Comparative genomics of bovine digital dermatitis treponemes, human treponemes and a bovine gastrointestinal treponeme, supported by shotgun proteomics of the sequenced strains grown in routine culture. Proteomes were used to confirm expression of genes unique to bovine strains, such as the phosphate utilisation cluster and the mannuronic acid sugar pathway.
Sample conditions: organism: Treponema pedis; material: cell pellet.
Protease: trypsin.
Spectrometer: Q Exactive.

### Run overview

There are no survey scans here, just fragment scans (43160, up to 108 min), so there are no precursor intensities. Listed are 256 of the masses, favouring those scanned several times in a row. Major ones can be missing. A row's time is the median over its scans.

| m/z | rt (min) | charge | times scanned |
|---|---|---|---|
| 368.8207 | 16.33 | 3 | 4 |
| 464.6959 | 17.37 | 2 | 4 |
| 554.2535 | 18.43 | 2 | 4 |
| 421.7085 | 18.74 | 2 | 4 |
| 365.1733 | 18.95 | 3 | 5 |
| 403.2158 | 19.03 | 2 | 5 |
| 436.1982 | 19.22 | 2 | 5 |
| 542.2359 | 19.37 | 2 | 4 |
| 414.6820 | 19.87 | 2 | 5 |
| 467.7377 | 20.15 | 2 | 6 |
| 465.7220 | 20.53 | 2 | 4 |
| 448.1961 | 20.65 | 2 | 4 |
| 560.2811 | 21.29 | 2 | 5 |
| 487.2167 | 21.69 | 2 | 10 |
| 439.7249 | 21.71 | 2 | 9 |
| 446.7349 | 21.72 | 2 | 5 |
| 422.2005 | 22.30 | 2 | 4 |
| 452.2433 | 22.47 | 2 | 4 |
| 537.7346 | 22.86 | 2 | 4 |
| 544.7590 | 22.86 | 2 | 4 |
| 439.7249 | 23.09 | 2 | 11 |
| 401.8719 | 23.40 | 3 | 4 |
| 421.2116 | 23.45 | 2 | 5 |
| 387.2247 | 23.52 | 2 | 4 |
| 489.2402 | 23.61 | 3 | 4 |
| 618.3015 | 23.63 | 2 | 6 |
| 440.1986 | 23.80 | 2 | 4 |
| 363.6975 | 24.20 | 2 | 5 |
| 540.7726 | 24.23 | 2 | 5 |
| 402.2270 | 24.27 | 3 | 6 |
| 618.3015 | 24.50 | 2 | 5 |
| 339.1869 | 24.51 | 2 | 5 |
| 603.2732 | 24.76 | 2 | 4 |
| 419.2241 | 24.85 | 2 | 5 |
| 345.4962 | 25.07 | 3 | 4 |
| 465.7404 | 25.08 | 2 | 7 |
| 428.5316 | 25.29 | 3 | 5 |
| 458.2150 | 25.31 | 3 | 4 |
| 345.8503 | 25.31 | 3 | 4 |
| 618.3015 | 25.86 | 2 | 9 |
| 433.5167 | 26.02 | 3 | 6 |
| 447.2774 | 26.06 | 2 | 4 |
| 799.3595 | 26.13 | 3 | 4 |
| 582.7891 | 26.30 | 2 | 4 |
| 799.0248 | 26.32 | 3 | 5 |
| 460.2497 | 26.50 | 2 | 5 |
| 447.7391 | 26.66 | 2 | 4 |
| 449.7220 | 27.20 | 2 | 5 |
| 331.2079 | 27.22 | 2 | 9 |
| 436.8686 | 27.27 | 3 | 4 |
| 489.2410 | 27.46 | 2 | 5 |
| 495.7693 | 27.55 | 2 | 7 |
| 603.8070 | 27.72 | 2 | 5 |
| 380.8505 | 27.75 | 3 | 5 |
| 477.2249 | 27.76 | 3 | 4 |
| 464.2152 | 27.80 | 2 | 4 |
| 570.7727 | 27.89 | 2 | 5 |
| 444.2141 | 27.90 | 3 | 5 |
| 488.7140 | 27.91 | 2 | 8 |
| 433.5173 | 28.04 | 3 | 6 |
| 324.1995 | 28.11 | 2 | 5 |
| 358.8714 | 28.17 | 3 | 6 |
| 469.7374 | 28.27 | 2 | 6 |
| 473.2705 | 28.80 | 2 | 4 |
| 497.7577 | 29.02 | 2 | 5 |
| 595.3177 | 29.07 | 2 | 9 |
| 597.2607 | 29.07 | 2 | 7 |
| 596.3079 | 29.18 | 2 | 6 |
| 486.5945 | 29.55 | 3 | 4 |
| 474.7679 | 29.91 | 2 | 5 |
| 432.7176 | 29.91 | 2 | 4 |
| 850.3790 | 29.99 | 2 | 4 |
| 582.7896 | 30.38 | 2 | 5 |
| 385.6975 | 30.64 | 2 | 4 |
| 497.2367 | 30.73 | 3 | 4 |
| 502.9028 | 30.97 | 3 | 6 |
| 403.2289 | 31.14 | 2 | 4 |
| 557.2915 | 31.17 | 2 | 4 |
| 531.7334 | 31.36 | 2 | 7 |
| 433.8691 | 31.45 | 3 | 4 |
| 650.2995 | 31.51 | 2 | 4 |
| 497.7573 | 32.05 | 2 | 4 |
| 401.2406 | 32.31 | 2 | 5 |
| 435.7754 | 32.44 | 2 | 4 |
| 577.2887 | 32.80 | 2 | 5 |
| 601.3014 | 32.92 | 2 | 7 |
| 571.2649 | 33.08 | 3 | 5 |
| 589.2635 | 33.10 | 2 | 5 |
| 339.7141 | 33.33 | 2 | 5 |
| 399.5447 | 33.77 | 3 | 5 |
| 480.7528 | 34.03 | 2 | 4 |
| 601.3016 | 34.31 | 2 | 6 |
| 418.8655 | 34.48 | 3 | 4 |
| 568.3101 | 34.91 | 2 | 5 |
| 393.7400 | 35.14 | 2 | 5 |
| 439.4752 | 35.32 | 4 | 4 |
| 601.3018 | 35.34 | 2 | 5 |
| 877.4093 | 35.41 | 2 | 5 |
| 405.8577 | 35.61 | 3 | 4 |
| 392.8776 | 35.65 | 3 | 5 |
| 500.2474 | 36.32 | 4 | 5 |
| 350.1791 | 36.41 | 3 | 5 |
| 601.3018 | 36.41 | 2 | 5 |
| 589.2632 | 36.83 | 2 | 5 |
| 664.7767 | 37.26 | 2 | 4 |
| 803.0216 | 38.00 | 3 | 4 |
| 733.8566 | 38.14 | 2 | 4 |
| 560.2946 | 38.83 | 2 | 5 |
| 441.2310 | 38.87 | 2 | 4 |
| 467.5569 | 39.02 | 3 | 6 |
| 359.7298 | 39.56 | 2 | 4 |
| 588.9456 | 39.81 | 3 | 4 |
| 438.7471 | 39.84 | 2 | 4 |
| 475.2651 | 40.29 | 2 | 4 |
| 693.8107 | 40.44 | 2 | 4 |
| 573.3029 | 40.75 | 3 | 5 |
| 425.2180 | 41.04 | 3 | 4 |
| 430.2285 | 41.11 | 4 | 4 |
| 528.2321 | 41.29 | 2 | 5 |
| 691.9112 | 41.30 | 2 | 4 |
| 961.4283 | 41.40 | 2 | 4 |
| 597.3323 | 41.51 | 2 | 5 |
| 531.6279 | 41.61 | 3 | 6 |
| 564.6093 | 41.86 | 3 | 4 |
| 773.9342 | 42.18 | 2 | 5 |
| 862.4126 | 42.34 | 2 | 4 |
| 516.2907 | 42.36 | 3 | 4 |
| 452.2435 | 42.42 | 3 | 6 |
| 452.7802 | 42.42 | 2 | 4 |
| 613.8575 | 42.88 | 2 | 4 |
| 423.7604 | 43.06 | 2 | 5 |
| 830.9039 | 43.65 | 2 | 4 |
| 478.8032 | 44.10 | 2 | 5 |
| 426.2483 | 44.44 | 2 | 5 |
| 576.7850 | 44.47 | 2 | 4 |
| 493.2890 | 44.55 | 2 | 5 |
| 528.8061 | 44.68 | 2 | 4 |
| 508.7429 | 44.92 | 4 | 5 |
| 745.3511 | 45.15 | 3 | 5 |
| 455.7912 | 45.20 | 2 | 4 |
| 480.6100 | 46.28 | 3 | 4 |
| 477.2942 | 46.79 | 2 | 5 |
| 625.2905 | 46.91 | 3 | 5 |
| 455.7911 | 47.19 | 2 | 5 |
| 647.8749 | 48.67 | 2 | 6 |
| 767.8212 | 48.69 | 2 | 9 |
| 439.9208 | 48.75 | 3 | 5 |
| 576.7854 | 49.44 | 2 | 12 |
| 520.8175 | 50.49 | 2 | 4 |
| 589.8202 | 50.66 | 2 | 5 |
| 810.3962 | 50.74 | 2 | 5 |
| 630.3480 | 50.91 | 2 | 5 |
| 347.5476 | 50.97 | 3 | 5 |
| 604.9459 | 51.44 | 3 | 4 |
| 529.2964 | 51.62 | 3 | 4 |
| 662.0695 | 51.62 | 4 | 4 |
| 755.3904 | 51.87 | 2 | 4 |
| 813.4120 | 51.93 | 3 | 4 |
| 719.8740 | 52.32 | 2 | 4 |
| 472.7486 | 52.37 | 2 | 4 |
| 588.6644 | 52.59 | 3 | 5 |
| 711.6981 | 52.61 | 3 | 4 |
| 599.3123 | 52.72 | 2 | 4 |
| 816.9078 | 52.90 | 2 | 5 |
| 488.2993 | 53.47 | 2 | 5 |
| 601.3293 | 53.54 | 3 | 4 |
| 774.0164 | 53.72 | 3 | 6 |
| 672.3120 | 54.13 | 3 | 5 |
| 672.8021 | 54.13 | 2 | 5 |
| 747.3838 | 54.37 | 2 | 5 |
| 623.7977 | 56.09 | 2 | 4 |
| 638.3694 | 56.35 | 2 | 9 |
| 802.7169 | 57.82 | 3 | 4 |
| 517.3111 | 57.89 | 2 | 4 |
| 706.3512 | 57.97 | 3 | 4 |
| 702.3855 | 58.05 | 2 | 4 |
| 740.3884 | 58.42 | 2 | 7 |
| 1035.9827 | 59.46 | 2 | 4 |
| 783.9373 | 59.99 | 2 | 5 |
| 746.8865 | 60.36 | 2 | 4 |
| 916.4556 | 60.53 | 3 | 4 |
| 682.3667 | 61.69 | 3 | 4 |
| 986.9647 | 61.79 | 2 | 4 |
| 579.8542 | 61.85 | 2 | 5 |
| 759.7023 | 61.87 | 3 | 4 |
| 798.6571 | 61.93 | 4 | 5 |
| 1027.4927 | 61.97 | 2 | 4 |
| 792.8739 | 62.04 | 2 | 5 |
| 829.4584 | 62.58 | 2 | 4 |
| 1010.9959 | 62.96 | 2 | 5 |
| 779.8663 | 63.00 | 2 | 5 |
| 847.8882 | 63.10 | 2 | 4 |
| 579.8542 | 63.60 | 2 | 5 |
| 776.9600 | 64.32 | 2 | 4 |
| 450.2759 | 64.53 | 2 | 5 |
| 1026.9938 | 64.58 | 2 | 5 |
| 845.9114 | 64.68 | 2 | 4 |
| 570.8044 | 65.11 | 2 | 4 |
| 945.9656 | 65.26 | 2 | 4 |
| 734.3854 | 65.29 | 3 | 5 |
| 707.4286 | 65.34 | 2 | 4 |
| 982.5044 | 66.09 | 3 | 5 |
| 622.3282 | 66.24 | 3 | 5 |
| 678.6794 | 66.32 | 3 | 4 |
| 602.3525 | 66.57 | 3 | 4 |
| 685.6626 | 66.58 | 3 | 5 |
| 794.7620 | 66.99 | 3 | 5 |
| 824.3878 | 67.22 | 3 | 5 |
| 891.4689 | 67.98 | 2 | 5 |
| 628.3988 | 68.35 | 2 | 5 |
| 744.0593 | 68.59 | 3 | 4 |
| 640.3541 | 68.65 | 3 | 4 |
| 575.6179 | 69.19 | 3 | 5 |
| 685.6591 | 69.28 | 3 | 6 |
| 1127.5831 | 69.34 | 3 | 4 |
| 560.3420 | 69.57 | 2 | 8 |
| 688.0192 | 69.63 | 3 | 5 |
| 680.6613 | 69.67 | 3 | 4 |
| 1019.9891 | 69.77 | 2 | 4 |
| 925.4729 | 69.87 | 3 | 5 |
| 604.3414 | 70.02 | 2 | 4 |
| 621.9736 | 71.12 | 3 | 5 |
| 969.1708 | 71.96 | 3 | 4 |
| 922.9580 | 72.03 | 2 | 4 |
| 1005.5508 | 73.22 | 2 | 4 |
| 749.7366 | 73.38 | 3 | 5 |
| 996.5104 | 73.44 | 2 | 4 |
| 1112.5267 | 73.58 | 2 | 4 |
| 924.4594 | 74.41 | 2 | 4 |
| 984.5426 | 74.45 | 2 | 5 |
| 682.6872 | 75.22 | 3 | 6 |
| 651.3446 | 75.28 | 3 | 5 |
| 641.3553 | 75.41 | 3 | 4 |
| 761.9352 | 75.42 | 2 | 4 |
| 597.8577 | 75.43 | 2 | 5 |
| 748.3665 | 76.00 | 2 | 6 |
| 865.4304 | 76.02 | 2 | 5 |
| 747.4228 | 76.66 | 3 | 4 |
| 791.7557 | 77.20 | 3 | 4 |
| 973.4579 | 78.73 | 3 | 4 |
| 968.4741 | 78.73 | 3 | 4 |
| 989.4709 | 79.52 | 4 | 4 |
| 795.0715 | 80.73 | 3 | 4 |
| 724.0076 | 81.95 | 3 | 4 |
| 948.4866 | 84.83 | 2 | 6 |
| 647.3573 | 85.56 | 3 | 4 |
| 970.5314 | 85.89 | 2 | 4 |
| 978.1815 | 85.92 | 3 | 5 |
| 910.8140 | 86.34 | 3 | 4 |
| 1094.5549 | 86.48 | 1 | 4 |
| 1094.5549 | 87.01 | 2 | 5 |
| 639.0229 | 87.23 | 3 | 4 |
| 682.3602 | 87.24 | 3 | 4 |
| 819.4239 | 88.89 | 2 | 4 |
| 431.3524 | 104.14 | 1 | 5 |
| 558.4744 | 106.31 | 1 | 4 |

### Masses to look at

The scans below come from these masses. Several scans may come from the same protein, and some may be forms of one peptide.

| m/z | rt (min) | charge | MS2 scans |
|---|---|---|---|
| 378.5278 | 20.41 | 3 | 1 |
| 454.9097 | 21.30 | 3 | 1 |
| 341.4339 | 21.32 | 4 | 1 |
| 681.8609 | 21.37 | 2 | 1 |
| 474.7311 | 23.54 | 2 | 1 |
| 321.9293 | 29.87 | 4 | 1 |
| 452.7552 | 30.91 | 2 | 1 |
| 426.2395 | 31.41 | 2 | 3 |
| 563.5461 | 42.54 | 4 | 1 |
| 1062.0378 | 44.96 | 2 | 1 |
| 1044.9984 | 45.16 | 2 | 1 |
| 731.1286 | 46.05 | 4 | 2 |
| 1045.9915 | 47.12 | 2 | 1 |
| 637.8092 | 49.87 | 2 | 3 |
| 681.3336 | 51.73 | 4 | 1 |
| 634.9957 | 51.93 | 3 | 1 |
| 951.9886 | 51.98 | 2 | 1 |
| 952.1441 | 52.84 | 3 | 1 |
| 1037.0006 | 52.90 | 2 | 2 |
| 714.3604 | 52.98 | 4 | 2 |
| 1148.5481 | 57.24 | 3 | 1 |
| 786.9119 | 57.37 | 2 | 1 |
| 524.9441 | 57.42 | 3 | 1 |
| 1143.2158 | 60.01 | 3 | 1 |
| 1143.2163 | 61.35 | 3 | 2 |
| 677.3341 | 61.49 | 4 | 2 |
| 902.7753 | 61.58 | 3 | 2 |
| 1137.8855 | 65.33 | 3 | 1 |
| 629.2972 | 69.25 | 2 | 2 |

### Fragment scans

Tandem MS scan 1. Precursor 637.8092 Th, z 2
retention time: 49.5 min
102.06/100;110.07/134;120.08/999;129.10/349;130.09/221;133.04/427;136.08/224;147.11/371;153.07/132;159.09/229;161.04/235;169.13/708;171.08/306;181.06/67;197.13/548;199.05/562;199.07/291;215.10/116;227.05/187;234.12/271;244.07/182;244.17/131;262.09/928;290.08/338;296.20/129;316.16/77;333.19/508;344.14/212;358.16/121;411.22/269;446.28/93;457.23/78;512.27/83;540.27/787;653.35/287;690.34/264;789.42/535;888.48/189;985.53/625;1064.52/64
Assignment: C[+57.0215]EPVVDEIWK [0.99]
Protein: 5'-nucleotidase (TPE_0395, S6A2R0, Treponema pedis)
Fragment matches: 147.11: y1, 333.19: y2, 446.28: y3, 789.42: y6, 888.48: y7, 985.53: y8, 290.08: b2, 129.10: y1-18, 130.09: y1-17, 316.16: y2-17, 133.04: a1, 262.09: a2, 296.20: internal PVV, 344.14: internal VDE, 358.16: internal DEI, 411.22: internal PVVD, 457.23: internal VDEI, 540.27: internal PVVDE, 653.35: internal PVVDEI, 102.06: imm(E), 159.09: imm(W)

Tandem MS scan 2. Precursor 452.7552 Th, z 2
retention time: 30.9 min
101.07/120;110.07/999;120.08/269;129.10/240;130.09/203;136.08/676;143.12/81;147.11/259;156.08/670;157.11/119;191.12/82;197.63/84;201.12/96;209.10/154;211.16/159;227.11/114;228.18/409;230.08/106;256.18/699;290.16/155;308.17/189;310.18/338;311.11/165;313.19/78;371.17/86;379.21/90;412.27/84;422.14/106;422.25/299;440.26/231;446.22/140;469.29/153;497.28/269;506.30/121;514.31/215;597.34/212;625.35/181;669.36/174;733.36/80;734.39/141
Assignment: GLHAVLSAH [0.99]
Protein: 5'-nucleotidase (TPE_0395, S6A2R0, Treponema pedis)
Fragment matches: 156.08: y1, 227.11: y2, 734.39: y7, 308.17: b3, 379.21: b4, 209.10: y2-18, 290.16: b3-18, 143.12: a2, 110.07: imm(H)

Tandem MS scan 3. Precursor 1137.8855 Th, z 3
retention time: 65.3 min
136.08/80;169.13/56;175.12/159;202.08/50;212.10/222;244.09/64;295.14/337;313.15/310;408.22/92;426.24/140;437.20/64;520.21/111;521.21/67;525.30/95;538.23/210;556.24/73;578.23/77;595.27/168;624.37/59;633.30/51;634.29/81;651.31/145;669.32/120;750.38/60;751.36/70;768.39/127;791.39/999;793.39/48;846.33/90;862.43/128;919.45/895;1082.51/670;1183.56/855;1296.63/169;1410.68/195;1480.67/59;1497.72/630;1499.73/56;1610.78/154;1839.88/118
Assignment: ENPNTIVVAGGDNYQGTAISNLTYGAPVSAMMR [0.99]
Protein: 5'-nucleotidase (TPE_0395, S6A2R0, Treponema pedis)
Fragment matches: 175.12: y1, 437.20: y3, 595.27: y5, 791.39: y7, 862.43: y8, 919.45: y9, 1082.51: y10, 1183.56: y11, 1296.63: y12, 1410.68: y13, 1497.72: y14, 244.09: b2, 556.24: b5, 669.32: b6, 768.39: b7, 1480.67: y14-17, 538.23: b5-18, 651.31: b6-18, 750.38: b7-18, 751.36: b7-17, 313.15: a3, 202.08: internal SN, 212.10: internal NP, 426.24: internal PNTI, 525.30: internal PNTIV, 624.37: internal PNTIVV, 136.08: imm(Y)

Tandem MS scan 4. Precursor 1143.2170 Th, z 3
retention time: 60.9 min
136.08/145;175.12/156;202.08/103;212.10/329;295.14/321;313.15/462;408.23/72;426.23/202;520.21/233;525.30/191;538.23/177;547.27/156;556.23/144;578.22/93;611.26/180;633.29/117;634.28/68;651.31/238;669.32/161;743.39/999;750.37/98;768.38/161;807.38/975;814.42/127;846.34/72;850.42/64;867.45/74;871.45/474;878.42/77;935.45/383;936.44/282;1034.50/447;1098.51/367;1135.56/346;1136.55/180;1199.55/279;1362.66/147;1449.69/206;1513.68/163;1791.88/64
Assignment: ENPNTIVVAGGDNYQGTAISNLTYGAPVSAM[+15.9949]MR [0.50]; or ENPNTIVVAGGDNYQGTAISNLTYGAPVSAMM[+15.9949]R [0.40]
Protein: 5'-nucleotidase (TPE_0395, S6A2R0, Treponema pedis)
Fragment matches (top candidate): 175.12: y1, 611.26: y5, 807.38: y7, 878.42: y8, 935.45: y9, 1098.51: y10, 1199.55: y11, 1513.68: y14, 556.23: b5, 669.32: b6, 768.38: b7, 867.45: b8, 547.27: y5-64, 743.39: y7-64, 814.42: y8-64, 871.45: y9-64, 1034.50: y10-64, 538.23: b5-18, 651.31: b6-18, 750.37: b7-18, 850.42: b8-17, 313.15: a3, 202.08: internal SN, 212.10: internal NP, 426.23: internal PNTI, 525.30: internal PNTIV, 136.08: imm(Y)

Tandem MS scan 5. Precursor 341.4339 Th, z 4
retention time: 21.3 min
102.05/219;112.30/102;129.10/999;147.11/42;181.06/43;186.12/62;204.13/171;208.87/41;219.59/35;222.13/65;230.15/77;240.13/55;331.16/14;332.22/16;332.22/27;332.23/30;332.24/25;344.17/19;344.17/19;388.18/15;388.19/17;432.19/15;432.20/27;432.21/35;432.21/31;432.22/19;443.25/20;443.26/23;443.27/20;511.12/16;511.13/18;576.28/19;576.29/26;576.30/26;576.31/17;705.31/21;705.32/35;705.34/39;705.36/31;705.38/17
Assignment: TKSDIIEDEKGK [0.99]
Protein: 5'-nucleotidase (TPE_0395, S6A2R0, Treponema pedis)
Fragment matches: 147.11: y1, 204.13: y2, 332.23: y3, 576.30: y5, 705.34: y6, 230.15: b2, 432.21: b4, 129.10: y1-18, 186.12: y2-18, 443.26: y4-18, 222.13: y4-18^2+, 344.17: y6-18^2+, 331.16: internal KSD, 102.05: imm(E)

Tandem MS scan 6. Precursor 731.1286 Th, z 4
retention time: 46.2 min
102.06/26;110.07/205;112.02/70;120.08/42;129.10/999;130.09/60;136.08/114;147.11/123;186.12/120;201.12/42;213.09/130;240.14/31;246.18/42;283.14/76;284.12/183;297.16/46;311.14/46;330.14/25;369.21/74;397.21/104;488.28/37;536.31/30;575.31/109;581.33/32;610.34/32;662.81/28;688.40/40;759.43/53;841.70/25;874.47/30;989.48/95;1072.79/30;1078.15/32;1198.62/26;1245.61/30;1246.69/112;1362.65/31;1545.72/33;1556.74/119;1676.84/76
Assignment: EGKPDAIIALTHIDSDQKDDAISGNAVK [0.90]
Protein: 5'-nucleotidase (TPE_0395, S6A2R0, Treponema pedis)
Fragment matches: 147.11: y1, 246.18: y2, 488.28: y5, 575.31: y6, 688.40: y7, 759.43: y8, 874.47: y9, 989.48: y10, 1246.69: b12, 1676.84: b16, 129.10: y1-18, 130.09: y1-17, 1545.72: y15-17, 297.16: b3-18, 102.06: a1, 284.12: internal PDA, 330.14: internal SGNA, 397.21: internal PDAI, 581.33: internal PDAIIA, 110.07: imm(H)

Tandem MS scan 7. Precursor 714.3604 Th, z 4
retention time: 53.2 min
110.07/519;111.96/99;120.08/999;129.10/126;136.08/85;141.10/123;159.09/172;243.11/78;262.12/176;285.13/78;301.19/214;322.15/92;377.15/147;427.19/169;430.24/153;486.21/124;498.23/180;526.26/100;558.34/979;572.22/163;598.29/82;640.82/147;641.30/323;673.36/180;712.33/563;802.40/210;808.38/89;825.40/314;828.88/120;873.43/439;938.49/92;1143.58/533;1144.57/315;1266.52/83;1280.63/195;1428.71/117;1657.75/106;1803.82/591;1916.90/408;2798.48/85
Assignment: APSNQVDILLFNDFHGNVAEDTRPGK [0.99]
Protein: 5'-nucleotidase (TPE_0395, S6A2R0, Treponema pedis)
Fragment matches: 301.19: y3, 558.34: y5, 673.36: y6, 802.40: y7, 873.43: y8, 1143.58: y11, 1280.63: y12, 640.82: y12^2+, 828.88: y15^2+, 1803.82: y16, 1916.90: y17, 498.23: b5, 712.33: b7, 825.40: b8, 938.49: b9, 129.10: y1-18, 808.38: b8-17, 141.10: a2, 243.11: internal NQ, 262.12: internal FN, 285.13: internal FH, 377.15: internal FND, 427.19: internal PSNQ, 526.26: internal PSNQV, 110.07: imm(H), 120.08: imm(F)

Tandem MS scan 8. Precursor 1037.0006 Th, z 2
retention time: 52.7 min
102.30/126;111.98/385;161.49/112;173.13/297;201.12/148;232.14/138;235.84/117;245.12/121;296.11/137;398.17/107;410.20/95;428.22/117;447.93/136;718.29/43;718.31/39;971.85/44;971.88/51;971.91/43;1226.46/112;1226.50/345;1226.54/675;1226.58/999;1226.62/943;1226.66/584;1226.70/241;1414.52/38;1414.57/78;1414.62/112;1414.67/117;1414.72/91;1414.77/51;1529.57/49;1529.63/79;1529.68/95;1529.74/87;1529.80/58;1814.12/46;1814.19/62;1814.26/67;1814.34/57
Assignment: TVSGTVNGMPVLQAYC[+57.0215]YGR [0.90]
Protein: 5'-nucleotidase (TPE_0395, S6A2R0, Treponema pedis)
Fragment matches: 232.14: y2, 718.29: y5, 1226.62: y10, 1414.67: y12, 201.12: b2, 428.22: b5-18, 173.13: a2

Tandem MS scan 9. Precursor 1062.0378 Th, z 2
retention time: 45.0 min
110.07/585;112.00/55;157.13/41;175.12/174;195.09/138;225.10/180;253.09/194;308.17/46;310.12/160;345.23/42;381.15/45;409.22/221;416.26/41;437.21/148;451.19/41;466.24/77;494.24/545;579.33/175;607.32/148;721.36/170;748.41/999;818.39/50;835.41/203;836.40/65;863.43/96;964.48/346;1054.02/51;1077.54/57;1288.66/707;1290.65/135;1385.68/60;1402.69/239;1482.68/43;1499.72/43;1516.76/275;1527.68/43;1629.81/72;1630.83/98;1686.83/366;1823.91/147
Assignment: AIDHGINNPNITDGQFAGLR [0.99]
Protein: 5'-nucleotidase (TPE_0395, S6A2R0, Treponema pedis)
Fragment matches: 175.12: y1, 345.23: y3, 416.26: y4, 748.41: y7, 863.43: y8, 964.48: y9, 1288.66: y12, 1402.69: y13, 1516.76: y14, 1629.81: y15, 1686.83: y16, 1823.91: y17, 437.21: b4, 494.24: b5, 607.32: b6, 721.36: b7, 835.41: b8, 1385.68: y13-17, 1499.72: y14-17, 818.39: b8-17, 157.13: a2, 409.22: a4, 466.24: a5, 579.33: a6, 195.09: internal HG, 225.10: internal DH-28, 253.09: internal DH, 308.17: internal HGI, 310.12: internal DHG, 110.07: imm(H)

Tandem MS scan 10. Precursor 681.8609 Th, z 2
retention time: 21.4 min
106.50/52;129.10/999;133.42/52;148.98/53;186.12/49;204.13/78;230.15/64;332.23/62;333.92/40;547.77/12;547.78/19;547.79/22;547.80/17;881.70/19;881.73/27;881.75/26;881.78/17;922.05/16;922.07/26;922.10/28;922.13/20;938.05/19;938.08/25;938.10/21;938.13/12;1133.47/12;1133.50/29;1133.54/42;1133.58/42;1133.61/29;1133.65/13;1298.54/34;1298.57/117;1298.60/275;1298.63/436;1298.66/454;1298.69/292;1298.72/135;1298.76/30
Same neutral mass as scan 5, at another charge and at about the same time. Shared peaks include scan 5's b2, y2 and y3.
Assignment: TKSDIIEDEKGK [0.90]
Protein: 5'-nucleotidase (TPE_0395, S6A2R0, Treponema pedis)
Fragment matches: 204.13: y2, 332.23: y3, 1133.58: y10, 230.15: b2, 129.10: y1-18, 186.12: y2-18

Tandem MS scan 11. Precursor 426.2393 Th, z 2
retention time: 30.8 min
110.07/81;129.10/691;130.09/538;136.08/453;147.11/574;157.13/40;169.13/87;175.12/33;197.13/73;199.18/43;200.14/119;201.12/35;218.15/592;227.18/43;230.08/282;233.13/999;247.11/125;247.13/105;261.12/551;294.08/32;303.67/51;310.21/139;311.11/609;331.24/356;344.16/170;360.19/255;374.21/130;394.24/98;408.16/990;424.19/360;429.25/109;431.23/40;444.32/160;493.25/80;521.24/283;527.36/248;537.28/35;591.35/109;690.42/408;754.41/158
Assignment: PYM[+15.9949]IIAK [0.99]
Protein: 5'-nucleotidase (TPE_0395, S6A2R0, Treponema pedis)
Fragment matches: 147.11: y1, 218.15: y2, 331.24: y3, 444.32: y4, 591.35: y5, 754.41: y6, 261.12: b2, 408.16: b3, 521.24: b4, 129.10: y1-18, 130.09: y1-17, 200.14: y2-18, 201.12: y2-17, 527.36: y5-64, 690.42: y6-64, 344.16: b3-64, 233.13: a2, 493.25: a4, 394.24: prec-64^2+, 199.18: internal II-28, 227.18: internal II, 311.11: internal YM[+15.9949], 374.21: internal M[+15.9949]II, 424.19: internal YM[+15.9949]I, 537.28: internal YM[+15.9949]II, 136.08: imm(Y)

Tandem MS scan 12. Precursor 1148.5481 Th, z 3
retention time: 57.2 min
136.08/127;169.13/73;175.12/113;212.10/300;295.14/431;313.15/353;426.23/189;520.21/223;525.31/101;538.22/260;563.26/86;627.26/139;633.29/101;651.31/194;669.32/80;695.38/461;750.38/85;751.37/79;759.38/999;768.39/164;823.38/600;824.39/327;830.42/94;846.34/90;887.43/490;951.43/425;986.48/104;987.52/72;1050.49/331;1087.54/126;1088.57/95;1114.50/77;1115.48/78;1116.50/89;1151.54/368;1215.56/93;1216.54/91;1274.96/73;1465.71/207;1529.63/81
Compared with scan 3, this peptide measures about 31.99 Da heavier. Shared peaks include that scan's b6, b7 and y1. Moved by the same mass: scan 3's y5 to 627.26, y7 to 823.38, y9 to 951.43, y10 to 1114.50, y11 to 1215.56.
Assignment: ENPNTIVVAGGDNYQGTAISNLTYGAPVSAM[+15.9949]M[+15.9949]R [0.90]
Protein: 5'-nucleotidase (TPE_0395, S6A2R0, Treponema pedis)
Fragment matches: 175.12: y1, 627.26: y5, 823.38: y7, 951.43: y9, 1114.50: y10, 1215.56: y11, 669.32: b6, 768.39: b7, 563.26: y5-64, 759.38: y7-64, 830.42: y8-64, 887.43: y9-64, 1465.71: y14-64, 1216.54: y23-17^2+, 538.22: b5-18, 651.31: b6-18, 750.38: b7-18, 751.37: b7-17, 313.15: a3, 426.23: internal PNTI, 525.31: internal PNTIV, 136.08: imm(Y)

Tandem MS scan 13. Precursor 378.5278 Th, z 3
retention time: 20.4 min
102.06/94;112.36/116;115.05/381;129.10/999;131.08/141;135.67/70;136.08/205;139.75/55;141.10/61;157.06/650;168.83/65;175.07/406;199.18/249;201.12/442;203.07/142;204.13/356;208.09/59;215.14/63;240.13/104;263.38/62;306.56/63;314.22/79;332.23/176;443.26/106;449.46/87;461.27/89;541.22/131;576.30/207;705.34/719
Relative to scan 5, the neutral mass is about 229.14 Da lighter. Shared peaks include scan 5's y2, y3, y5 and y6. Shifted by that mass: that scan's b4 to 203.07 (b2 here).
Assignment: SDIIEDEKGK [0.99]
Protein: 5'-nucleotidase (TPE_0395, S6A2R0, Treponema pedis)
Fragment matches: 204.13: y2, 332.23: y3, 461.27: y4, 576.30: y5, 705.34: y6, 203.07: b2, 129.10: y1-18, 314.22: y3-18, 443.26: y4-18, 175.07: a2, 102.06: imm(E)

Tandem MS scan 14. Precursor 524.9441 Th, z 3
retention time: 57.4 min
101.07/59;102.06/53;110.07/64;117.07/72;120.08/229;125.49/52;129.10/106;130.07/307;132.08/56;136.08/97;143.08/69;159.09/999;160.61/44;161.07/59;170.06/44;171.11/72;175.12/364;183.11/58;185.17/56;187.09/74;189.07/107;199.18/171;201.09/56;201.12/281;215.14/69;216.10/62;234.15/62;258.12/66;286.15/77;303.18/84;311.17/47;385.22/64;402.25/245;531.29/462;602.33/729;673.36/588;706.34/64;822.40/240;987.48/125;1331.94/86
Assignment: GSNTLLGAWAAEVQR [0.99]
Protein: 5'-nucleotidase (TPE_0395, S6A2R0, Treponema pedis)
Fragment matches: 175.12: y1, 303.18: y2, 402.25: y3, 531.29: y4, 602.33: y5, 673.36: y6, 987.48: y9, 286.15: y2-17, 385.22: y3-17, 117.07: a2, 143.08: internal AA, 171.11: internal LG, 201.09: internal AE, 215.14: internal TL, 216.10: internal NT, 258.12: internal AW, 101.07: imm(Q), 102.06: imm(E), 159.09: imm(W)

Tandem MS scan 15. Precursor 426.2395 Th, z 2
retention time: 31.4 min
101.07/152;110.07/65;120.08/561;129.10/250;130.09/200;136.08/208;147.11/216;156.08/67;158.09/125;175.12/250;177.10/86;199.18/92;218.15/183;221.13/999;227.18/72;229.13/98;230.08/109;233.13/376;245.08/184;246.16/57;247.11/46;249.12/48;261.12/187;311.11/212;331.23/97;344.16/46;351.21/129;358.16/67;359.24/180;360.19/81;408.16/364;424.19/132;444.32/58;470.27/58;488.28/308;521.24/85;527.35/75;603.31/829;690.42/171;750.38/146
The same precursor as scan 11. Shared peaks include scan 11's b2, b3, b4, y1, y2, y3 and y4.
Assignment: PYM[+15.9949]IIAK [0.99]
Protein: 5'-nucleotidase (TPE_0395, S6A2R0, Treponema pedis)
Fragment matches: 147.11: y1, 218.15: y2, 331.23: y3, 444.32: y4, 261.12: b2, 408.16: b3, 521.24: b4, 129.10: y1-18, 130.09: y1-17, 527.35: y5-64, 690.42: y6-64, 344.16: b3-64, 233.13: a2, 424.19: internal YM[+15.9949]I, 136.08: imm(Y)

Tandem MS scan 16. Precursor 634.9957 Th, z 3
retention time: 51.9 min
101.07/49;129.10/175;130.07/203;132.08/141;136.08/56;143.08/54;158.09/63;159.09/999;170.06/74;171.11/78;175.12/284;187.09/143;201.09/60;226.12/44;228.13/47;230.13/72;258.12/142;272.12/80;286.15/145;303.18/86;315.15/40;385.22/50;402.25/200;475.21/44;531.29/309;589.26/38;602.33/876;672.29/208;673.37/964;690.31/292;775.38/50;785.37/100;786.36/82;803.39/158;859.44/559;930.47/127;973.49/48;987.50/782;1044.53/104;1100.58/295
Compared with scan 14, this peptide measures about 330.15 Da heavier. Shared peaks include that scan's y1, y2, y3, y4, y5, y6 and y9.
Assignment: SDKGSNTLLGAWAAEVQR [0.99]
Protein: 5'-nucleotidase (TPE_0395, S6A2R0, Treponema pedis)
Fragment matches: 175.12: y1, 303.18: y2, 402.25: y3, 531.29: y4, 602.33: y5, 673.37: y6, 859.44: y7, 930.47: y8, 987.50: y9, 1100.58: y10, 475.21: b5, 589.26: b6, 690.31: b7, 803.39: b8, 973.49: b10, 1044.53: b11, 158.09: y1-17, 286.15: y2-17, 385.22: y3-17, 672.29: b7-18, 785.37: b8-18, 786.36: b8-17, 143.08: internal AA, 171.11: internal LG, 201.09: internal AE, 228.13: internal VQ, 230.13: internal AW-28, 258.12: internal AW, 272.12: internal AAE, 315.15: internal GAW, 101.07: imm(Q), 159.09: imm(W)

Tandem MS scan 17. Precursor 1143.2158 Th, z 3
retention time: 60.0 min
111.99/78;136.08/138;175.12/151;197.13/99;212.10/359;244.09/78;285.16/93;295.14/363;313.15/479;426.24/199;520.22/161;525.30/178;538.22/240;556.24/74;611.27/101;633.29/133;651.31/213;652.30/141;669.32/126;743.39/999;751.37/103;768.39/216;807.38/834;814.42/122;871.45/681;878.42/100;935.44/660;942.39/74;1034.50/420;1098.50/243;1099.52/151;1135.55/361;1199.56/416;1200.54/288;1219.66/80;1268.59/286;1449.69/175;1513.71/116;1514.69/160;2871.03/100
Assignment: ENPNTIVVAGGDNYQGTAISNLTYGAPVSAM[+15.9949]MR [0.45]; or ENPNTIVVAGGDNYQGTAISNLTYGAPVSAMM[+15.9949]R [0.40]
Protein: 5'-nucleotidase (TPE_0395, S6A2R0, Treponema pedis)
Fragment matches (top candidate): 175.12: y1, 611.27: y5, 807.38: y7, 878.42: y8, 935.44: y9, 1098.50: y10, 1199.56: y11, 1513.71: y14, 244.09: b2, 556.24: b5, 669.32: b6, 768.39: b7, 743.39: y7-64, 871.45: y9-64, 1135.55: y11-64, 538.22: b5-18, 651.31: b6-18, 751.37: b7-17, 313.15: a3, 197.13: internal PV, 212.10: internal NP, 285.16: internal VAGG, 426.24: internal PNTI, 525.30: internal PNTIV, 136.08: imm(Y)

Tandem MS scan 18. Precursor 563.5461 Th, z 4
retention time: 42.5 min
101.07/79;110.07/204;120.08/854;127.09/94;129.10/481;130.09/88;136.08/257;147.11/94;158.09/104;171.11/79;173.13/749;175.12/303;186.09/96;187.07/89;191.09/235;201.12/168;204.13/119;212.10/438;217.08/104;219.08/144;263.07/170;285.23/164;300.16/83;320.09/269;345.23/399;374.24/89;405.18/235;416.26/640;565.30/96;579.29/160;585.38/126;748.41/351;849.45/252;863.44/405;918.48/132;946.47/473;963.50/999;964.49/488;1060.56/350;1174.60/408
Relative to scan 9, the neutral mass is about 128.09 Da heavier. The peaks in common include that scan's y1, y3, y4, y7, y8 and y9. Moved by the same mass: that scan's b7 to 849.45 (b8 here), b8 to 963.50 (b9 here).
Assignment: KAIDHGINNPNITDGQFAGLR [0.99]
Protein: 5'-nucleotidase (TPE_0395, S6A2R0, Treponema pedis)
Fragment matches: 175.12: y1, 345.23: y3, 416.26: y4, 748.41: y7, 863.44: y8, 964.49: y9, 849.45: b8, 963.50: b9, 1060.56: b10, 1174.60: b11, 158.09: y1-17, 946.47: b9-17, 579.29: b11-17^2+, 285.23: a3, 171.11: internal GI, 186.09: internal GQ, 212.10: internal NP, 217.08: internal TD, 300.16: internal AID, 101.07: imm(Q), 110.07: imm(H), 120.08: imm(F)

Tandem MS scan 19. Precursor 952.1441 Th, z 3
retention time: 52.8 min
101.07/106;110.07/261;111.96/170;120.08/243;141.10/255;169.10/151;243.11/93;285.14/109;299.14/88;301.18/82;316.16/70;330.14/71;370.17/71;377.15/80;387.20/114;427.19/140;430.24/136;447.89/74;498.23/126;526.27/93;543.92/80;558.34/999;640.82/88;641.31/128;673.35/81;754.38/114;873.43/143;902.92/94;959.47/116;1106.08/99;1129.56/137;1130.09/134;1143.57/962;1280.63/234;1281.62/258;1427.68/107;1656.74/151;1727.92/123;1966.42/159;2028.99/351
Same neutral mass as scan 7, at another charge and at about the same time. Shared peaks include scan 7's b5, y3, y5, y6, y8, y11, y12 and y12^2+.
Assignment: APSNQVDILLFNDFHGNVAEDTRPGK [0.90]
Protein: 5'-nucleotidase (TPE_0395, S6A2R0, Treponema pedis)
Fragment matches: 301.18: y3, 558.34: y5, 673.35: y6, 873.43: y8, 1143.57: y11, 1280.63: y12, 640.82: y12^2+, 1427.68: y13, 1656.74: y15, 1129.56: y20^2+, 169.10: b2, 370.17: b4, 498.23: b5, 141.10: a2, 427.19: internal PSNQ, 101.07: imm(Q), 110.07: imm(H), 120.08: imm(F)

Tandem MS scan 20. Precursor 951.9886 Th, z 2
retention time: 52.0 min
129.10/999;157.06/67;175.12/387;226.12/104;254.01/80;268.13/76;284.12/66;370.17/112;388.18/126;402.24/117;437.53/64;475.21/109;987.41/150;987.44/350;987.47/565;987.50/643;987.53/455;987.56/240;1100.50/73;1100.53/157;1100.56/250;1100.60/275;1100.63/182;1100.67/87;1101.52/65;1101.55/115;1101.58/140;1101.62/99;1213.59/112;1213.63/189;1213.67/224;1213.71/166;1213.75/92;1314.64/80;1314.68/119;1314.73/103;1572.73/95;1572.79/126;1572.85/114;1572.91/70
The same neutral mass as scan 16, in a different charge state and at about the same time. The peaks in common include that scan's b5, y1, y3, y9 and y10.
Assignment: SDKGSNTLLGAWAAEVQR [0.99]
Protein: 5'-nucleotidase (TPE_0395, S6A2R0, Treponema pedis)
Fragment matches: 175.12: y1, 402.24: y3, 987.50: y9, 1100.60: y10, 1213.67: y11, 1314.73: y12, 1572.79: y15, 388.18: b4, 475.21: b5, 370.17: b4-18, 1213.59: b12-17

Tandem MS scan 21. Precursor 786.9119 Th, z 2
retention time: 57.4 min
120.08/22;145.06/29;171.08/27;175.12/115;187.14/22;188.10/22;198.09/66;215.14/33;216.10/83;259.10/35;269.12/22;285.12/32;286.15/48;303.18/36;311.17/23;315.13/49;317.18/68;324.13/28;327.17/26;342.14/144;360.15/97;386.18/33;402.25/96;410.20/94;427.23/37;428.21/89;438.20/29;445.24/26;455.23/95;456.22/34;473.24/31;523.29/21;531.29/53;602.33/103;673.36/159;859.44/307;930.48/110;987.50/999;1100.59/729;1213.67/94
The same neutral mass as scan 14, at another charge and at about the same time. Shared peaks include scan 14's y1, y2, y3, y4, y5, y6 and y9.
Assignment: GSNTLLGAWAAEVQR [0.99]
Protein: 5'-nucleotidase (TPE_0395, S6A2R0, Treponema pedis)
Fragment matches: 175.12: y1, 303.18: y2, 402.25: y3, 531.29: y4, 602.33: y5, 673.36: y6, 859.44: y7, 930.48: y8, 987.50: y9, 1100.59: y10, 1213.67: y11, 145.06: b2, 259.10: b3, 360.15: b4, 473.24: b5, 286.15: y2-17, 342.14: b4-18, 455.23: b5-18, 445.24: a5, 187.14: internal TL-28, 188.10: internal NT-28, 198.09: internal NT-18, 215.14: internal TL, 216.10: internal NT, 386.18: internal GAWA, 428.21: internal AEVQ

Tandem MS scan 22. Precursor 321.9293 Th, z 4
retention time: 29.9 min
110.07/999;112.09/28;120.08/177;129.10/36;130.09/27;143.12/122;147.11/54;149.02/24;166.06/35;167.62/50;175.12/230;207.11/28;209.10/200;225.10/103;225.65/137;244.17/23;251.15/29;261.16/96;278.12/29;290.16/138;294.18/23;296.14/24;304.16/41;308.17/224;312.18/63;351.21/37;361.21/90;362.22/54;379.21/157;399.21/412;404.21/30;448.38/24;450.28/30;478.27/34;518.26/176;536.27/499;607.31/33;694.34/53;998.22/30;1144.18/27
Relative to scan 2, the neutral mass is about 380.19 Da heavier. Shared peaks include that scan's b3 and b4. Shifted by that mass: scan 2's y1 to 536.27 (y4 here), y2 to 607.31 (y5 here).
Assignment: GLHAVLSAHSHR [0.99]
Protein: 5'-nucleotidase (TPE_0395, S6A2R0, Treponema pedis)
Fragment matches: 175.12: y1, 312.18: y2, 399.21: y3, 536.27: y4, 607.31: y5, 304.16: y5^2+, 694.34: y6, 404.21: y7^2+, 308.17: b3, 379.21: b4, 478.27: b5, 518.26: y4-18, 290.16: b3-18, 143.12: a2, 351.21: a4, 450.28: a5, 209.10: internal HA, 225.10: internal HS, 251.15: internal LH, 278.12: internal SAH-18, 296.14: internal SAH, 110.07: imm(H)

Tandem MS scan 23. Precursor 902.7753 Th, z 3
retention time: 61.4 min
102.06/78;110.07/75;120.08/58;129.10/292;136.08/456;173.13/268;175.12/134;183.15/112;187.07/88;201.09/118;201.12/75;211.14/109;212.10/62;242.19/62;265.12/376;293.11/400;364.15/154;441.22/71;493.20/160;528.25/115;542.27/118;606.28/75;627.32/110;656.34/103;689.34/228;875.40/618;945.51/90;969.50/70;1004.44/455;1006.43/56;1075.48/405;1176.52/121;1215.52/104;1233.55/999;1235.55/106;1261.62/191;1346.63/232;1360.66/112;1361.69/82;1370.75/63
Assignment: YEAELKPIMGEVIGTAEGEFTHER [0.99]
Protein: 5'-nucleotidase (TPE_0395, S6A2R0, Treponema pedis)
Fragment matches: 175.12: y1, 441.22: y3, 542.27: y4, 689.34: y5, 875.40: y7, 1004.44: y8, 1075.48: y9, 1176.52: y10, 1233.55: y11, 1346.63: y12, 293.11: b2, 364.15: b3, 493.20: b4, 606.28: b5, 1261.62: b11, 1360.66: b12, 1215.52: y11-18, 265.12: a2, 183.15: internal PI-28, 187.07: internal GE, 201.09: internal EA, 211.14: internal PI, 242.19: internal LK, 627.32: internal PIMGEV, 102.06: imm(E), 110.07: imm(H), 120.08: imm(F), 136.08: imm(Y)

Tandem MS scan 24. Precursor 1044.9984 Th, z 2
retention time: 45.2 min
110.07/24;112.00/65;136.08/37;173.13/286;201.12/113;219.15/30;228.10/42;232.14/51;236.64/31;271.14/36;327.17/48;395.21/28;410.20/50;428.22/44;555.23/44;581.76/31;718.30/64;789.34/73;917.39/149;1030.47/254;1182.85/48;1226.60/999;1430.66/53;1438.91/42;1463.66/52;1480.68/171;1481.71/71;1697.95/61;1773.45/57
Against scan 8, the neutral mass is about 16.00 Da heavier. Recurring here: scan 8's b2, y2, y5 and y10. Shifted by that mass: scan 8's y12 to 1430.66.
Assignment: TVSGTVNGM[+15.9949]PVLQAYC[+57.0215]YGR [0.99]
Protein: 5'-nucleotidase (TPE_0395, S6A2R0, Treponema pedis)
Fragment matches: 232.14: y2, 395.21: y3, 555.23: y4, 718.30: y5, 789.34: y6, 917.39: y7, 1030.47: y8, 1226.60: y10, 1430.66: y12, 201.12: b2, 327.17: b4-18, 428.22: b5-18, 173.13: a2, 271.14: internal VNG, 136.08: imm(Y)

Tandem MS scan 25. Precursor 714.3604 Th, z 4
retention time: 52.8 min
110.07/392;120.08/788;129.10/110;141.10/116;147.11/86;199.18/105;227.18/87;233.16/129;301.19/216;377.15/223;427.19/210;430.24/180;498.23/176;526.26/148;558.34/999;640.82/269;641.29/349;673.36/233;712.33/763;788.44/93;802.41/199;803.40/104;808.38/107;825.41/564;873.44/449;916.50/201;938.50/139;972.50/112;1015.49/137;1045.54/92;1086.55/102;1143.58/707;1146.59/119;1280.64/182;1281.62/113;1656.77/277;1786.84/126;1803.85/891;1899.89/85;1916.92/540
Same precursor as scan 7 and at about the same time. Recurring here: that scan's y6, y7, y8, y11, y12, y12^2+, y16 and y17.
Assignment: APSNQVDILLFNDFHGNVAEDTRPGK [0.98]
Protein: 5'-nucleotidase (TPE_0395, S6A2R0, Treponema pedis)
Fragment matches: 147.11: y1, 301.19: y3, 558.34: y5, 673.36: y6, 802.41: y7, 873.44: y8, 972.50: y9, 1086.55: y10, 1143.58: y11, 1280.64: y12, 640.82: y12^2+, 1656.77: y15, 1803.85: y16, 1916.92: y17, 498.23: b5, 712.33: b7, 825.41: b8, 938.50: b9, 129.10: y1-18, 1786.84: y16-17, 1899.89: y17-17, 808.38: b8-17, 141.10: a2, 199.18: internal IL-28, 227.18: internal IL, 377.15: internal FND, 427.19: internal PSNQ, 526.26: internal PSNQV, 641.29: internal PSNQVD, 110.07: imm(H), 120.08: imm(F)

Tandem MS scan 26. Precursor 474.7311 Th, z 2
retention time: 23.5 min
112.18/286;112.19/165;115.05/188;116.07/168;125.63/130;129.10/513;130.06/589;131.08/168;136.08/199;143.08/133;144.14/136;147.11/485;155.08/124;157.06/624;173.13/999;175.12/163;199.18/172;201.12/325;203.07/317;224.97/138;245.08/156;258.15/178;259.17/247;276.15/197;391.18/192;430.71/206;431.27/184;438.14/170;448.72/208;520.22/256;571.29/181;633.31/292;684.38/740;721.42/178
Relative to scan 13, this peptide measures about 185.11 Da lighter. The peaks in common include scan 13's b2. Shifted by that mass: that scan's y3 to 147.11 (y1 here), y4 to 276.15 (y2 here), y5 to 391.18 (y3 here), y6 to 520.22 (y4 here).
Assignment: SDIIEDEK [0.99]
Protein: 5'-nucleotidase (TPE_0395, S6A2R0, Treponema pedis)
Fragment matches: 147.11: y1, 276.15: y2, 391.18: y3, 520.22: y4, 633.31: y5, 203.07: b2, 129.10: y1-18, 258.15: y2-18

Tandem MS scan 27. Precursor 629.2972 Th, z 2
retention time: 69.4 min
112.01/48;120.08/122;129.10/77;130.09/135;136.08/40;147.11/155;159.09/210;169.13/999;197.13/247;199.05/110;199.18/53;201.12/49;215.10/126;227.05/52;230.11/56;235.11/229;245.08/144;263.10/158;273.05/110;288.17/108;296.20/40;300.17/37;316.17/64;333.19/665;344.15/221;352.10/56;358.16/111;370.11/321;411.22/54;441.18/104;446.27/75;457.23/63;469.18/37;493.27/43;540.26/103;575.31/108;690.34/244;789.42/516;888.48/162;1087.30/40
Compared with scan 1, this peptide measures about 17.02 Da lighter. Shared peaks include scan 1's y1, y2, y3, y6 and y7. Moved by the same mass: scan 1's b2 to 273.05.
Assignment: C[+39.9949]EPVVDEIWK [0.75]
Protein: 5'-nucleotidase (TPE_0395, S6A2R0, Treponema pedis), if the peptide is right
Fragment matches: 147.11: y1, 333.19: y2, 446.27: y3, 575.31: y4, 690.34: y5, 789.42: y6, 888.48: y7, 493.27: y8^2+, 273.05: b2, 370.11: b3, 469.18: b4, 129.10: y1-18, 130.09: y1-17, 316.17: y2-17, 352.10: b3-18, 169.13: internal PV-28, 197.13: internal PV, 215.10: internal VD, 245.08: internal DE, 296.20: internal PVV, 300.17: internal IW, 344.15: internal VDE, 358.16: internal DEI, 411.22: internal PVVD, 457.23: internal VDEI, 540.26: internal PVVDE, 159.09: imm(W)

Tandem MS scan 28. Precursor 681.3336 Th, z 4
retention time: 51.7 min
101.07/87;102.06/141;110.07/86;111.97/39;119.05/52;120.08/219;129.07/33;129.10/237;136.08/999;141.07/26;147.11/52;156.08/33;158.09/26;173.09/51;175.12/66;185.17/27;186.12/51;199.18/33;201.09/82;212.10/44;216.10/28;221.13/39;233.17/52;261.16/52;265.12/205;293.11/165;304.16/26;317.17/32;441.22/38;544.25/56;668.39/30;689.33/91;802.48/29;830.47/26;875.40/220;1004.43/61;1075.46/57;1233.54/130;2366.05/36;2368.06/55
Relative to scan 23, this peptide measures about 16.00 Da heavier. Recurring here: scan 23's b2, y1, y3, y5, y7, y8, y9 and y11.
Assignment: YEAELKPIM[+15.9949]GEVIGTAEGEFTHER [0.90]
Protein: 5'-nucleotidase (TPE_0395, S6A2R0, Treponema pedis)
Fragment matches: 175.12: y1, 304.16: y2, 441.22: y3, 689.33: y5, 875.40: y7, 1004.43: y8, 1075.46: y9, 1233.54: y11, 293.11: b2, 158.09: y1-17, 265.12: a2, 173.09: internal TA, 201.09: internal EA, 102.06: imm(E), 110.07: imm(H), 120.08: imm(F), 136.08: imm(Y)

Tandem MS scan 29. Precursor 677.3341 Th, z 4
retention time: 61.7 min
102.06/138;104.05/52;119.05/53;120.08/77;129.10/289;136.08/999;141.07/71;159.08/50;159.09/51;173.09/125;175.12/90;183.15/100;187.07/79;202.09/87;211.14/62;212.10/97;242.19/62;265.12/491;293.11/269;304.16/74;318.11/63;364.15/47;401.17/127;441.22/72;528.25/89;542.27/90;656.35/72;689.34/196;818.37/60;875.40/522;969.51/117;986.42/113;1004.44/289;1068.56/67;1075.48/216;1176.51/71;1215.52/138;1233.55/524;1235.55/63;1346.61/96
The same neutral mass as scan 23, in a different charge state and at about the same time. Shared peaks include scan 23's y4, y5, y7, y8, y9, y10, y11 and y12.
Assignment: YEAELKPIMGEVIGTAEGEFTHER [0.99]
Protein: 5'-nucleotidase (TPE_0395, S6A2R0, Treponema pedis)
Fragment matches: 175.12: y1, 304.16: y2, 441.22: y3, 542.27: y4, 689.34: y5, 818.37: y6, 875.40: y7, 1004.44: y8, 1075.48: y9, 1176.51: y10, 1233.55: y11, 1346.61: y12, 293.11: b2, 364.15: b3, 986.42: y8-18, 1215.52: y11-18, 265.12: a2, 141.07: internal GT-18, 159.08: internal GT, 173.09: internal TA, 183.15: internal PI-28, 187.07: internal GE, 211.14: internal PI, 242.19: internal LK, 318.11: internal MGE, 528.25: internal PIMGE, 102.06: imm(E), 104.05: imm(M), 120.08: imm(F), 136.08: imm(Y)

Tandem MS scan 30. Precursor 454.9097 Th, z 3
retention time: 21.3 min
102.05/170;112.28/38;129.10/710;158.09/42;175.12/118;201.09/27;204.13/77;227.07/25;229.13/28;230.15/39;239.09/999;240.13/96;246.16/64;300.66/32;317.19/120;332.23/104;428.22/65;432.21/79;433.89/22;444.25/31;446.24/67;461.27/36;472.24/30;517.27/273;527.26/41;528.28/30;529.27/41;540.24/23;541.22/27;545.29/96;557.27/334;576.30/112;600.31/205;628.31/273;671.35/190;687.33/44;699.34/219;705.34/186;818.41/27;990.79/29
Same neutral mass as scan 10, in a different charge state and at about the same time. The peaks in common include scan 10's b2, y2 and y3.
Assignment: TKSDIIEDEKGK [0.99]
Protein: 5'-nucleotidase (TPE_0395, S6A2R0, Treponema pedis)
Fragment matches: 204.13: y2, 332.23: y3, 461.27: y4, 576.30: y5, 705.34: y6, 818.41: y7, 230.15: b2, 432.21: b4, 545.29: b5, 129.10: y1-18, 444.25: y4-17, 687.33: y6-18, 102.05: imm(E)
Probable second peptide in the scan: RAEAEAAM[+15.9949]AEAAR (3+), giving 175.12: y1, 246.16: y2, 317.19: y3, 428.22: b4, 446.24: y4, 517.27: y5, 557.27: b5, 628.31: b6, 699.34: b7

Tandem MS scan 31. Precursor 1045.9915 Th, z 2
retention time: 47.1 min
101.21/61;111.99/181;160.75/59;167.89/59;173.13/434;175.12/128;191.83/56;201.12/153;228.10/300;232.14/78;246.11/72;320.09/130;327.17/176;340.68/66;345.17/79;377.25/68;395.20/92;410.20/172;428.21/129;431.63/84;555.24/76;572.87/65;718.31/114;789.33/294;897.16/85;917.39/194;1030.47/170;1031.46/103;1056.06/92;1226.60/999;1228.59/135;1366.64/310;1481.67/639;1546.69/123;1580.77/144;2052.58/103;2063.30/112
Assignment: TVSGTVN[+0.9840]GM[+15.9949]PVLQAYC[+57.0215]YGR picked at isotope +1 [0.90]
Protein: 5'-nucleotidase (TPE_0395, S6A2R0, Treponema pedis)
Fragment matches: 175.12: y1, 232.14: y2, 395.20: y3, 555.24: y4, 718.31: y5, 789.33: y6, 917.39: y7, 1030.47: y8, 1226.60: y10, 201.12: b2, 345.17: b4, 327.17: b4-18, 428.21: b5-18, 173.13: a2, 228.10: internal SGT-18, 246.11: internal SGT, 320.09: internal N[+0.9840]GM[+15.9949]

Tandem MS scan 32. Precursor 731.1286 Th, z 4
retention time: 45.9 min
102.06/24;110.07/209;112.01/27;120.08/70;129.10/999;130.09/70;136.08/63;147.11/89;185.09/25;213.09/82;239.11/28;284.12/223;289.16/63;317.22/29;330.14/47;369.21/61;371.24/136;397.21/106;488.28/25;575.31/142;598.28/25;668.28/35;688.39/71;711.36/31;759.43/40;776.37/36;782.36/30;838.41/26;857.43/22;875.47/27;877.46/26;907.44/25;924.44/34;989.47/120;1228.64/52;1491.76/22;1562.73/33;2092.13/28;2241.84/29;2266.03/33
Same precursor as scan 6 and at about the same time. Shared peaks include scan 6's y1, y5, y6, y7, y8 and y10.
Assignment: EGKPDAIIALTHIDSDQKDDAISGNAVK [0.90]
Protein: 5'-nucleotidase (TPE_0395, S6A2R0, Treponema pedis)
Fragment matches: 147.11: y1, 317.22: y3, 488.28: y5, 575.31: y6, 688.39: y7, 759.43: y8, 989.47: y10, 1562.73: y15, 838.41: y16^2+, 598.28: b6, 711.36: b7, 129.10: y1-18, 130.09: y1-17, 857.43: y9-17, 877.46: b9-18, 102.06: a1, 284.12: internal PDA, 330.14: internal SGNA, 397.21: internal PDAI, 110.07: imm(H)

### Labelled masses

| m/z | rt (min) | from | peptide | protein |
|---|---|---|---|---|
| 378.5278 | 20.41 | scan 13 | SDIIEDEKGK | 5'-nucleotidase (S6A2R0) |
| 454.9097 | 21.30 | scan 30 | TKSDIIEDEKGK | 5'-nucleotidase (S6A2R0) |
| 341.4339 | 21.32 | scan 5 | TKSDIIEDEKGK | 5'-nucleotidase (S6A2R0) |
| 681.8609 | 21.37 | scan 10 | TKSDIIEDEKGK | 5'-nucleotidase (S6A2R0) |
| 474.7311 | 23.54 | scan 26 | SDIIEDEK | 5'-nucleotidase (S6A2R0) |
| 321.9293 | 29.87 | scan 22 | GLHAVLSAHSHR | 5'-nucleotidase (S6A2R0) |
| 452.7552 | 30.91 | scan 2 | GLHAVLSAH | 5'-nucleotidase (S6A2R0) |
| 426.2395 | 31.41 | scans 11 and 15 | PYM[+15.9949]IIAK | 5'-nucleotidase (S6A2R0) |
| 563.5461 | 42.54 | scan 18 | KAIDHGINNPNITDGQFAGLR | 5'-nucleotidase (S6A2R0) |
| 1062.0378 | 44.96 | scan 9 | AIDHGINNPNITDGQFAGLR | 5'-nucleotidase (S6A2R0) |
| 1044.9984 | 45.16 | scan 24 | TVSGTVNGM[+15.9949]PVLQAYC[+57.0215]YGR | 5'-nucleotidase (S6A2R0) |
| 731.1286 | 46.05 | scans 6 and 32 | EGKPDAIIALTHIDSDQKDDAISGNAVK | 5'-nucleotidase (S6A2R0) |
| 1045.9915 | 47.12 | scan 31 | TVSGTVN[+0.9840]GM[+15.9949]PVLQAYC[+57.0215]YGR picked at isotope +1 | 5'-nucleotidase (S6A2R0) |
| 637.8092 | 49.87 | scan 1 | C[+57.0215]EPVVDEIWK | 5'-nucleotidase (S6A2R0) |
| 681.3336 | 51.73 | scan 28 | YEAELKPIM[+15.9949]GEVIGTAEGEFTHER | 5'-nucleotidase (S6A2R0) |
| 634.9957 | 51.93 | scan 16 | SDKGSNTLLGAWAAEVQR | 5'-nucleotidase (S6A2R0) |
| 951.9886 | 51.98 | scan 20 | SDKGSNTLLGAWAAEVQR | 5'-nucleotidase (S6A2R0) |
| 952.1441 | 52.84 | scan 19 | APSNQVDILLFNDFHGNVAEDTRPGK | 5'-nucleotidase (S6A2R0) |
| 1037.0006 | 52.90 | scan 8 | TVSGTVNGMPVLQAYC[+57.0215]YGR | 5'-nucleotidase (S6A2R0) |
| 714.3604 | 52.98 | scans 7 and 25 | APSNQVDILLFNDFHGNVAEDTRPGK | 5'-nucleotidase (S6A2R0) |
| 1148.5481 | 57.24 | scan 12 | ENPNTIVVAGGDNYQGTAISNLTYGAPVSAM[+15.9949]M[+15.9949]R | 5'-nucleotidase (S6A2R0) |
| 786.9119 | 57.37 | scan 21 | GSNTLLGAWAAEVQR | 5'-nucleotidase (S6A2R0) |
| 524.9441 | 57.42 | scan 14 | GSNTLLGAWAAEVQR | 5'-nucleotidase (S6A2R0) |
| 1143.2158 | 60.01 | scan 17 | ENPNTIVVAGGDNYQGTAISNLTYGAPVSAM[+15.9949]MR (site uncertain) | 5'-nucleotidase (S6A2R0) |
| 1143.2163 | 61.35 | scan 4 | ENPNTIVVAGGDNYQGTAISNLTYGAPVSAM[+15.9949]MR (site uncertain) | 5'-nucleotidase (S6A2R0) |
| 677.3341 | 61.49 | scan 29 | YEAELKPIMGEVIGTAEGEFTHER | 5'-nucleotidase (S6A2R0) |
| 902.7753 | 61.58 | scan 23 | YEAELKPIMGEVIGTAEGEFTHER | 5'-nucleotidase (S6A2R0) |
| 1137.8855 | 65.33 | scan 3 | ENPNTIVVAGGDNYQGTAISNLTYGAPVSAMMR | 5'-nucleotidase (S6A2R0) |
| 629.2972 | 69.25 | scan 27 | C[+39.9949]EPVVDEIWK (uncertain) | 5'-nucleotidase (S6A2R0), if the peptide is right |

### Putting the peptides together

- Scans 1, 2, 3, 4, 5, 6, 7, 8, 9, 10, 11, 12, 13, 14, 15, 16, 17, 18, 19, 20, 21, 22, 23, 24, 25, 26, 28, 29, 30, 31 and 32: 16 peptides of 5'-nucleotidase (TPE_0395, S6A2R0, Treponema pedis). These scans cover residues 81-106, 125-157, 208-214, 264-291, 297-327, 345-366, 372-413 and 464-484 of its 570 residues. Scan 27 may belong here too.